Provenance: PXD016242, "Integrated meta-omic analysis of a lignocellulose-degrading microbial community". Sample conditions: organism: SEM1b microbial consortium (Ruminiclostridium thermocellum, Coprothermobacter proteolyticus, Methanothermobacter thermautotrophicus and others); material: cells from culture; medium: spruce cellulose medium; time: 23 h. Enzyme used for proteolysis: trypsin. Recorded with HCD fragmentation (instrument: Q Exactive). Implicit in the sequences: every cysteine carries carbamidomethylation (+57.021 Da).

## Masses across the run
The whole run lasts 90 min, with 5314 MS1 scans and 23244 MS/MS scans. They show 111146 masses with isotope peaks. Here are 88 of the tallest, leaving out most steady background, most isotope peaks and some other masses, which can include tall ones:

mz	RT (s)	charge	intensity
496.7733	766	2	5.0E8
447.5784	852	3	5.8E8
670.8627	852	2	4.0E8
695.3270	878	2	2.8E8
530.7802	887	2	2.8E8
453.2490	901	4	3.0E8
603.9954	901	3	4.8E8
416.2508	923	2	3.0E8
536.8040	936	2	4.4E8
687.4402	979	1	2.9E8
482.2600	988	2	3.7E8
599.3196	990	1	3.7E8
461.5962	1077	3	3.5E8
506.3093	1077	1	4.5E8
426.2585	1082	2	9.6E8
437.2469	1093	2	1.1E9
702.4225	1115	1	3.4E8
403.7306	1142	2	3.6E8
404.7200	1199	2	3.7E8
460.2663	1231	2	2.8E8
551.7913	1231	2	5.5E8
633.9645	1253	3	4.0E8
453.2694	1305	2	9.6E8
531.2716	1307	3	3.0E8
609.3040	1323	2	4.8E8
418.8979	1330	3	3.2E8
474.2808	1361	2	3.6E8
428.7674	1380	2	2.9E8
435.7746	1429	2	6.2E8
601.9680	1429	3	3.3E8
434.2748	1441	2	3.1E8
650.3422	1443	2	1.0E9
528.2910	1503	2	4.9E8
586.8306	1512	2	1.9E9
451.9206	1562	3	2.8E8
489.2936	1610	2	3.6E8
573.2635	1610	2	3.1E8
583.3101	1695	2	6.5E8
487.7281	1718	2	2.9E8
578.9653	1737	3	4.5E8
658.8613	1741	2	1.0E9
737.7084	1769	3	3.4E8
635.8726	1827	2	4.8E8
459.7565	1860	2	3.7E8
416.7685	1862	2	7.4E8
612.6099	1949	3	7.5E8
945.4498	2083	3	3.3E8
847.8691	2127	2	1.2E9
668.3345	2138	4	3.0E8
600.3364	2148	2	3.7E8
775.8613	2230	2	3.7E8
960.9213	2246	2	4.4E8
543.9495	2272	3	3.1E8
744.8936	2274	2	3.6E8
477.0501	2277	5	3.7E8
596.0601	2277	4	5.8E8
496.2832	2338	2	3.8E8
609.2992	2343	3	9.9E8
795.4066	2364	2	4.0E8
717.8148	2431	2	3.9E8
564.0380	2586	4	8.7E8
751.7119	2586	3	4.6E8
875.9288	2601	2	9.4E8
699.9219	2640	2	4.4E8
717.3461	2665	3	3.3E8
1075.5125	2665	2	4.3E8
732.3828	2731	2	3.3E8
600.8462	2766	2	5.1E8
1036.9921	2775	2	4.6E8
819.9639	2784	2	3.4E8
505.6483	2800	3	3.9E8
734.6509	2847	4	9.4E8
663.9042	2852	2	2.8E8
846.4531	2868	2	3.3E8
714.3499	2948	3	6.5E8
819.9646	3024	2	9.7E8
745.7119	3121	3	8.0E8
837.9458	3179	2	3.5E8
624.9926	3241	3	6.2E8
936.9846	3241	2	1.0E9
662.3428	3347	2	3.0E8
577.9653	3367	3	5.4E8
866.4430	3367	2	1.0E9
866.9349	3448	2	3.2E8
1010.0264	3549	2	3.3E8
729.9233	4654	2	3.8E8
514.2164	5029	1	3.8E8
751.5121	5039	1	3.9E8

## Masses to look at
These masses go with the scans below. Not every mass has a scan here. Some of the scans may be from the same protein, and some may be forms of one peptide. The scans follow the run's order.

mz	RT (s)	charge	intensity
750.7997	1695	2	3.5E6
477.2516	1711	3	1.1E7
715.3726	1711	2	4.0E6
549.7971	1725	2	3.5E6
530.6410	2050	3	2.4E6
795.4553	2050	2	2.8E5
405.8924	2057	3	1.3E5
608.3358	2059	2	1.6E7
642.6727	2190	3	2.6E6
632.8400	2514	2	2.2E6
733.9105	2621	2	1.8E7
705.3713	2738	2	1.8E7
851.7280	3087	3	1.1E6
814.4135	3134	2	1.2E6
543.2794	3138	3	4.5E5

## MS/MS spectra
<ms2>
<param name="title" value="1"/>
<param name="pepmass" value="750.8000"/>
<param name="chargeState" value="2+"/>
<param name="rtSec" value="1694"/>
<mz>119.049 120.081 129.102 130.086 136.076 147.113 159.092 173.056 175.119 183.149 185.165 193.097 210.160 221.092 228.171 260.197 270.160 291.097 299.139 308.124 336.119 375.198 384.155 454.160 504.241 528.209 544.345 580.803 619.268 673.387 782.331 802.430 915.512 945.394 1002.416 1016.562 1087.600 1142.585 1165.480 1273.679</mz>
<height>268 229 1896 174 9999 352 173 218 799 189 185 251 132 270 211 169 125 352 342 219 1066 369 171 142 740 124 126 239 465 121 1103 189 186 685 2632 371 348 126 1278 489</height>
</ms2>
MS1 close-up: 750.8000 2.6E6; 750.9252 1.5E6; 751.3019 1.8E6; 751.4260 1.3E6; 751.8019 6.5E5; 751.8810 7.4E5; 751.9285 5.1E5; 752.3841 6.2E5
Annotated peaks:
136.076: imm Y
1002.416: y8
1165.480: y9
782.331: y6
336.119: b3
175.119: y1
504.241: y4
945.394: y7
619.268: y5
375.198: y3
221.092: internal-GY
193.097: internal-GY-CO
308.124: a3
173.056: b2
384.155: internal-GYY
Ranking:
1. DGYYGYYDEAER 0.99
From: Glycogen synthase (glgA, A3DC42, Acetivibrio thermocellus)

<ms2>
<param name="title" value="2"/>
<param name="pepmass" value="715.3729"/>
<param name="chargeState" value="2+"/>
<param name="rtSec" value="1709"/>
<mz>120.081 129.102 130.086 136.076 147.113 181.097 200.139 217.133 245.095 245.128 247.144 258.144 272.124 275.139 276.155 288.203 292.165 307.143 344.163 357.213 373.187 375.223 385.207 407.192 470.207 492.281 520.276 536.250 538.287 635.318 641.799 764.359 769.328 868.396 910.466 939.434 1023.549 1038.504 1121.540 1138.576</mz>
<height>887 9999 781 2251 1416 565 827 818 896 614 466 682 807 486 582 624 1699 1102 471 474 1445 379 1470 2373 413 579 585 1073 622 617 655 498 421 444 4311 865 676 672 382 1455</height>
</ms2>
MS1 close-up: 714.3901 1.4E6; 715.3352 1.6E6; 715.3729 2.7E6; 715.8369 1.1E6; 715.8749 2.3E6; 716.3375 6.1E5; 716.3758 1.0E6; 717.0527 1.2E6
Annotated peaks:
129.102: y1-H2O
910.466: y7
407.192: b3
136.076: imm Y
292.165: b2
1138.576: y9
373.187: internal-PFQ
147.113: y1
536.250: internal-PFQY
120.081: imm F
217.133: internal-PF-CO
130.086: y1-NH3
258.144: y2-H2O
1023.549: y8
538.287: y4
635.318: internal-PFQYV
245.128: internal-PF
520.276: b4
276.155: y2
492.281: a4
764.359: internal-PFQYVE
275.139: b2-NH3
357.213: y3-H2O
1121.540: y9-NH3
375.223: y3
Ranking:
1. YKDIPFQYVEK 0.99
From: Glycogen synthase (glgA, A3DC42, Acetivibrio thermocellus)

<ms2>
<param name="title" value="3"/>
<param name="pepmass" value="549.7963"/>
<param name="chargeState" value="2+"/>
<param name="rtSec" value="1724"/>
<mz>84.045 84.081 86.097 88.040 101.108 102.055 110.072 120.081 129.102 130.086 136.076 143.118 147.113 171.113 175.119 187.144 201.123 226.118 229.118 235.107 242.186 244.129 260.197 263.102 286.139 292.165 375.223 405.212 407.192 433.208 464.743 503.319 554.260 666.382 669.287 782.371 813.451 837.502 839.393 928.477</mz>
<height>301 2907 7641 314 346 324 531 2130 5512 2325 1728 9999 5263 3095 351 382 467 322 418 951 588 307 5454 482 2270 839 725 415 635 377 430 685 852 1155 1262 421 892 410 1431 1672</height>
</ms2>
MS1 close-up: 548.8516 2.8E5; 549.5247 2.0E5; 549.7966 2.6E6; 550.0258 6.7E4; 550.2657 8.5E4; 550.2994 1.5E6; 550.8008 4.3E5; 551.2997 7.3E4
Annotated peaks:
143.118: a2
86.097: imm L/I
129.102: y1-H2O
260.197: y2
147.113: y1
171.113: b2
84.081: imm K-NH3
130.086: y1-NH3
286.139: b3
120.081: imm F
136.076: imm Y
928.477: y7
839.393: b7
666.382: y5
235.107: internal-DF-CO
813.451: y6
554.260: internal-DFYK
292.165: internal-YK
375.223: y3
503.319: y4
407.192: internal-YKD
242.186: y2-H2O
263.102: internal-DF
201.123: internal-LD-CO
464.743: y7(2+)
229.118: internal-LD
405.212: a4
433.208: b4
101.108: imm K
88.040: imm D
244.129: internal-KD
Ranking:
1. GLDFYKDIK 0.99
From: Glycogen synthase (glgA, A3DC42, Acetivibrio thermocellus)

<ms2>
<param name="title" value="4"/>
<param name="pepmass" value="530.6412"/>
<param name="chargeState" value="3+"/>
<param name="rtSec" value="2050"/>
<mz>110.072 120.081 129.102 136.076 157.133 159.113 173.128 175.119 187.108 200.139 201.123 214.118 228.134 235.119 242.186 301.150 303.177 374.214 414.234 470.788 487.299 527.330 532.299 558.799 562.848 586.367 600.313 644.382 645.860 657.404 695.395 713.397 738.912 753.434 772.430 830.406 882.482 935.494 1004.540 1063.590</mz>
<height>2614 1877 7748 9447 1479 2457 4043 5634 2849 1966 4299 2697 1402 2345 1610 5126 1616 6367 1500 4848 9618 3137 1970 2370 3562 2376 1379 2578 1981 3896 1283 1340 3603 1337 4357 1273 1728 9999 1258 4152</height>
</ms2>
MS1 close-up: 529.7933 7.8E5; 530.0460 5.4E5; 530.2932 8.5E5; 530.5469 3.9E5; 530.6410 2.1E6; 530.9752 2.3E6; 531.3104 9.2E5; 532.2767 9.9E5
Annotated peaks:
935.494: y8
487.299: y4
136.076: imm Y
374.214: y3
175.119: y1
301.150: internal-SVN
772.430: y7
201.123: b2
1063.590: y9
173.128: a2
657.404: y6
738.912: y13(2+)
187.108: internal-SV
214.118: internal-VN
159.113: internal-SV-CO
586.367: y5
645.860: y11(2+)
532.299: y9(2+)
200.139: internal-NL-CO
303.177: y2
242.186: internal-LK
414.234: b4
228.134: internal-NL
695.395: y12(2+)
1004.540: b9
Ranking:
1. ISVNLKYDAVLAQR 0.99
From: Glycogen synthase (glgA, A3DC42, Acetivibrio thermocellus)

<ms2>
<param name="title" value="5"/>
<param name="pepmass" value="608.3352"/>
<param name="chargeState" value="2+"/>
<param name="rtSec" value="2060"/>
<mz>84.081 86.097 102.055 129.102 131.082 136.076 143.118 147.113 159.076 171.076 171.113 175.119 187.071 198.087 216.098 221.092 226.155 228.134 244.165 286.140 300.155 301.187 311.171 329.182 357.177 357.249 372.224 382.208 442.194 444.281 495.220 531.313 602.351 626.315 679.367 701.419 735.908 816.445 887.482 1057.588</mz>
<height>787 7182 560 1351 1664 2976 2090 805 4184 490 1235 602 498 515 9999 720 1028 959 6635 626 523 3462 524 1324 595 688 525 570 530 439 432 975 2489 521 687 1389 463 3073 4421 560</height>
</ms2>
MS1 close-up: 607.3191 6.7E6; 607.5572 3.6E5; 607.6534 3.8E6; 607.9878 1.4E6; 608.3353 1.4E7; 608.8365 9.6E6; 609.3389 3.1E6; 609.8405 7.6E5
Annotated peaks:
216.098: b3
86.097: imm L/I
244.165: y2
887.482: y9
159.076: b2
301.187: a4
816.445: y8
602.351: y6
143.118: internal-GL-CO
131.082: a2
701.419: y7
129.102: y1-H2O
329.182: b4
171.113: internal-GL
226.155: y2-H2O
531.313: y5
228.134: internal-GGL
147.113: y1
84.081: imm K-NH3
357.249: y3
286.140: internal-ADV
357.177: internal-GLAD
382.208: b5-H2O
1057.588: y11
311.171: b4-H2O
300.155: internal-LAD
198.087: b3-H2O
187.071: internal-AD
444.281: y4
Ranking:
1. TGGLADVASSLPK 0.99
From: Glycogen synthase (glgA, A3DC42, Acetivibrio thermocellus)

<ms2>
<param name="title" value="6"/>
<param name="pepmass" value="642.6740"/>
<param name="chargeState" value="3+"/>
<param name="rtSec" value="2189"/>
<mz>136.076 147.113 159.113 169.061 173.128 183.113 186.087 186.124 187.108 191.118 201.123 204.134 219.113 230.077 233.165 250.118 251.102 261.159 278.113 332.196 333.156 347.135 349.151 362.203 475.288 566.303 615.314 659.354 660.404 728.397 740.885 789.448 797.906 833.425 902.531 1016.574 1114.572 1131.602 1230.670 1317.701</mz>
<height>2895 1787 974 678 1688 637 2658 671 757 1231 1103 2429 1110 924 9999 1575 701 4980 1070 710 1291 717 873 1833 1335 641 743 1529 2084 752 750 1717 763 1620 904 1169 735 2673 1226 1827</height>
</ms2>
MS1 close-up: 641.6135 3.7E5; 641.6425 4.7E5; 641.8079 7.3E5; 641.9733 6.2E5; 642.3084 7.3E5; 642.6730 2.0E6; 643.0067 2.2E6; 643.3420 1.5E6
Annotated peaks:
233.165: a2
261.159: b2
136.076: imm Y
1131.602: y10
186.087: internal-AN
660.404: y6
362.203: y3
1317.701: y12
147.113: y1
789.448: y7
833.425: b15(2+)
250.118: internal-NY-CO
659.354: y12(2+)
475.288: y4
333.156: internal-FAN
191.118: internal-FA-CO
1230.670: y11
1016.574: y9
219.113: internal-FA
278.113: internal-NY
159.113: internal-SV-CO
230.077: internal-DN
902.531: y8
349.151: internal-ANY
797.906: y14(2+)
187.108: internal-SV
740.885: y13(2+)
1114.572: y10-NH3
332.196: b3
251.102: internal-YS
186.124: internal-GK
566.303: y10(2+)
Ranking:
1. IFANYSVDNLEGKLTNK 0.99
From: Glycogen synthase (glgA, A3DC42, Acetivibrio thermocellus)

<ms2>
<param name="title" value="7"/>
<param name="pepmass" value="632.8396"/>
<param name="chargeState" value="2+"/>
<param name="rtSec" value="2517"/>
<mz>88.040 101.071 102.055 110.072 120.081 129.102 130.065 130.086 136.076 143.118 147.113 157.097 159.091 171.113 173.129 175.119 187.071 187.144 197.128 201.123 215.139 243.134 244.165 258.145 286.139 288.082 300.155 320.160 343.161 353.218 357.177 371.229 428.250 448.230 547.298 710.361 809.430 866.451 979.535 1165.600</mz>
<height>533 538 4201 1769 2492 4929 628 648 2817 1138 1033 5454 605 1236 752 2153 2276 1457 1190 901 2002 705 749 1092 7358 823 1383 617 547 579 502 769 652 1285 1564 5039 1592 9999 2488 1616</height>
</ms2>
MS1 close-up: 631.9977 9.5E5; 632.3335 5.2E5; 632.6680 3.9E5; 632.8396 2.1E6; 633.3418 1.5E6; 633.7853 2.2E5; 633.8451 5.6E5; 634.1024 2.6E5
Annotated peaks:
866.451: y7
286.139: b3
157.097: b2
710.361: y5
129.102: a2
102.055: imm E
136.076: imm Y
979.535: y8
187.071: internal-GE
175.119: y1
215.139: internal-EI-CO
1165.600: y10
809.430: y6
547.298: y4
300.155: internal-GEI
448.230: y3
171.113: internal-IG
143.118: internal-IG-CO
258.145: a3
243.134: internal-EI
320.160: internal-GVY
159.091: imm W
357.177: internal-GEIG
Ranking:
1. VGEIGVYVSWR 0.99
From: Glycogen synthase (glgA, A3DC42, Acetivibrio thermocellus)

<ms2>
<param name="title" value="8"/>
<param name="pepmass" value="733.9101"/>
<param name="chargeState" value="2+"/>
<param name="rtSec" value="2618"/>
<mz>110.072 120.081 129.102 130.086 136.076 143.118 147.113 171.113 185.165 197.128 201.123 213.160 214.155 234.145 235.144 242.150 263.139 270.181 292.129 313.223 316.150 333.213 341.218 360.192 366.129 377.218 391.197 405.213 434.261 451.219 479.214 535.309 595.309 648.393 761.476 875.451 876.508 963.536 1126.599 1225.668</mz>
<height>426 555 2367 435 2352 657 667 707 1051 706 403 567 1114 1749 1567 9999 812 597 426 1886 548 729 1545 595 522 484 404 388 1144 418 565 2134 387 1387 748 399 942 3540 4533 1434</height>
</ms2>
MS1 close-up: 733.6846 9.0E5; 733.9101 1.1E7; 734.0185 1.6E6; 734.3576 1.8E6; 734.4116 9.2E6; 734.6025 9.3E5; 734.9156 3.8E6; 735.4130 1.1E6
Annotated peaks:
242.150: b3
1126.599: y10
963.536: y9
129.102: y1-H2O
136.076: imm Y
535.309: y5
313.223: a4
234.145: y2
235.144: internal-VY-CO
341.218: b4
1225.668: y11
648.393: y6
434.261: y4
214.155: a3
185.165: internal-IV-CO
876.508: y8
263.139: internal-VY
761.476: y7
333.213: y3
171.113: internal-GI
147.113: y1
143.118: internal-GI-CO
270.181: internal-GIV
213.160: internal-IV
479.214: internal-YSDI
316.150: internal-SDI
366.129: internal-YSD
130.086: y1-NH3
201.123: internal-TV
Ranking:
1. AGIVYSDIITTVSK 0.99
From: Glycogen synthase (glgA, A3DC42, Acetivibrio thermocellus)

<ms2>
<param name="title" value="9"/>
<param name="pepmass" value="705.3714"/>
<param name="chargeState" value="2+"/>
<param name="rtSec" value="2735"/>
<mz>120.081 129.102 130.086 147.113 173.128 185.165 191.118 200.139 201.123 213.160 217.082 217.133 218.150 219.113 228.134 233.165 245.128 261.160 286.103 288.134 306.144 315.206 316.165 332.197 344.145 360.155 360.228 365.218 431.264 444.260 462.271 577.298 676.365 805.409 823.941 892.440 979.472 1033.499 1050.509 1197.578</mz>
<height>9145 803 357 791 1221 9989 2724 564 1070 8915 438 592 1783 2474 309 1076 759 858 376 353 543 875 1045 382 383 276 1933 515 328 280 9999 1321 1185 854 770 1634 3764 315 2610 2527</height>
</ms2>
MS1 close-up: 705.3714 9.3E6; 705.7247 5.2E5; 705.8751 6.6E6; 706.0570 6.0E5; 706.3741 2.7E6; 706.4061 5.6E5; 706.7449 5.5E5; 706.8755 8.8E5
Annotated peaks:
462.271: y4
185.165: a2
120.081: imm F
213.160: b2
979.472: y9
191.118: internal-FA-CO
1050.509: y10
1197.578: y11
219.113: internal-FA
360.228: b3
218.150: y2
892.440: y8
577.298: y5
676.365: y6
233.165: internal-LF-CO
201.123: y2-NH3
316.165: internal-PFA
261.160: internal-LF
805.409: y7
129.102: y1-H2O
147.113: y1
245.128: internal-PF
217.133: internal-PF-CO
200.139: y2-H2O
306.144: internal-FAS
365.218: y3
217.082: internal-SE
344.145: internal-EVD
332.197: internal-LFA
130.086: y1-NH3
288.134: internal-FAS-H2O
431.264: b4
444.260: y4-H2O
360.155: internal-DPF
Ranking:
1. VLFASSEVDPFAK 0.99
From: Glycogen synthase (glgA, A3DC42, Acetivibrio thermocellus)

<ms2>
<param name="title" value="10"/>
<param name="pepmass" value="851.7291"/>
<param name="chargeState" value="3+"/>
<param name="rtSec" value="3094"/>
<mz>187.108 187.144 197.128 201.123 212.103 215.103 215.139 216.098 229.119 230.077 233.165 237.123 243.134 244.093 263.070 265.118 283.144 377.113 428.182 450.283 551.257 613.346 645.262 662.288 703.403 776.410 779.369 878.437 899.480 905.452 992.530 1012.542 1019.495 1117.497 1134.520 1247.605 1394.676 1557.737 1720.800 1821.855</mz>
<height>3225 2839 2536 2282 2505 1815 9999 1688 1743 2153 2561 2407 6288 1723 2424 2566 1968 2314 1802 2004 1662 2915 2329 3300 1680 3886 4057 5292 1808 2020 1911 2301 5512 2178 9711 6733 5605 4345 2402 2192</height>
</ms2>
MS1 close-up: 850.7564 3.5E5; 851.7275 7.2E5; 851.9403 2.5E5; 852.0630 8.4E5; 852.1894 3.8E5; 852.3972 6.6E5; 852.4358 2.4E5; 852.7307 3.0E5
Annotated peaks:
215.139: a2
1134.520: y8
1247.605: y9
243.134: b2
1394.676: y10
1019.495: y7
1557.737: y11
779.369: y11(2+)
776.410: y5
613.346: y4
265.118: internal-TY
263.070: internal-M[Oxidation]D
237.123: internal-TY-CO
1720.800: y12
377.113: internal-M[Oxidation]DN
201.123: internal-ID-CO
1821.855: y13
1117.497: y8-NH3
230.077: internal-DN
905.452: y6
450.283: y3
428.182: internal-TYY
229.119: internal-ID
244.093: internal-NE
216.098: internal-NE-CO
Ranking:
1. LEM[Oxidation]DNITYYFIDNEYYFKR 0.99
From: Glycogen synthase (glgA, A3DC42, Acetivibrio thermocellus)

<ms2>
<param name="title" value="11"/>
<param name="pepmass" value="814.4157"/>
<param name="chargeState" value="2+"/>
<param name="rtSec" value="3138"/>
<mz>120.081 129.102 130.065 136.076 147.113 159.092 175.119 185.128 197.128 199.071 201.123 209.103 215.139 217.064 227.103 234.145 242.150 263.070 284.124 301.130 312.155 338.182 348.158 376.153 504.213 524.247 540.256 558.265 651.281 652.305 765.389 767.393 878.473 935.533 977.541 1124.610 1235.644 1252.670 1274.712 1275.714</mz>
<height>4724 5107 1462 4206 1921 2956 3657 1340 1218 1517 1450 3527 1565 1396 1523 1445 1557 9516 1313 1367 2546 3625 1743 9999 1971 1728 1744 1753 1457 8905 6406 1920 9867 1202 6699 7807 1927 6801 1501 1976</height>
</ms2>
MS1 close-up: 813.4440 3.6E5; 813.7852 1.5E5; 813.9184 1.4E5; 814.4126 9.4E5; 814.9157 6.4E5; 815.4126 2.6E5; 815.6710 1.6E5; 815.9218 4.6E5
Annotated peaks:
376.153: b3
878.473: y8
263.070: b2
652.305: y6
1124.610: y10
1252.670: y11
977.541: y9
765.389: y7
120.081: imm F
136.076: imm Y
175.119: y1
338.182: y2
312.155: b3-CH4SO
504.213: b4
1235.644: y11-NH3
348.158: a3
524.247: y4
242.150: internal-IQ
199.071: b2-CH4SO
651.281: b5
Ranking:
1. M[Oxidation]DIQFVLLGAGEYR 0.99
From: Glycogen synthase (glgA, A3DC42, Acetivibrio thermocellus)

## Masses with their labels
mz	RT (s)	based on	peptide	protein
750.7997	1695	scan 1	DGYYGYYDEAER	glgA
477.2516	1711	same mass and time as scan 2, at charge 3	YKDIPFQYVEK	glgA
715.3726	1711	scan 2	YKDIPFQYVEK	glgA
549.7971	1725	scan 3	GLDFYKDIK	glgA
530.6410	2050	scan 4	ISVNLKYDAVLAQR	glgA
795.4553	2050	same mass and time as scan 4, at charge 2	ISVNLKYDAVLAQR	glgA
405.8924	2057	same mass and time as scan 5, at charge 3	TGGLADVASSLPK	glgA
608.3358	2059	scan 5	TGGLADVASSLPK	glgA
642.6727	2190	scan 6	IFANYSVDNLEGKLTNK	glgA
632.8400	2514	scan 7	VGEIGVYVSWR	glgA
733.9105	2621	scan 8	AGIVYSDIITTVSK	glgA
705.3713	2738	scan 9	VLFASSEVDPFAK	glgA
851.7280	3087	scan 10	LEM[Oxidation]DNITYYFIDNEYYFKR	glgA
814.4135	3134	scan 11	M[Oxidation]DIQFVLLGAGEYR	glgA
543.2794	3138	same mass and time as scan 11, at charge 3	M[Oxidation]DIQFVLLGAGEYR	glgA

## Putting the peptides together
- Scans 1, 2, 3, 4, 5, 6, 7, 8, 9, 10 and 11: 11 peptides of Glycogen synthase (glgA, A3DC42, Acetivibrio thermocellus). These scans cover residues 6-31, 47-57, 61-71, 80-110, 152-160, 206-219, 265-281, 324-337 and 353-366 of its 480 residues.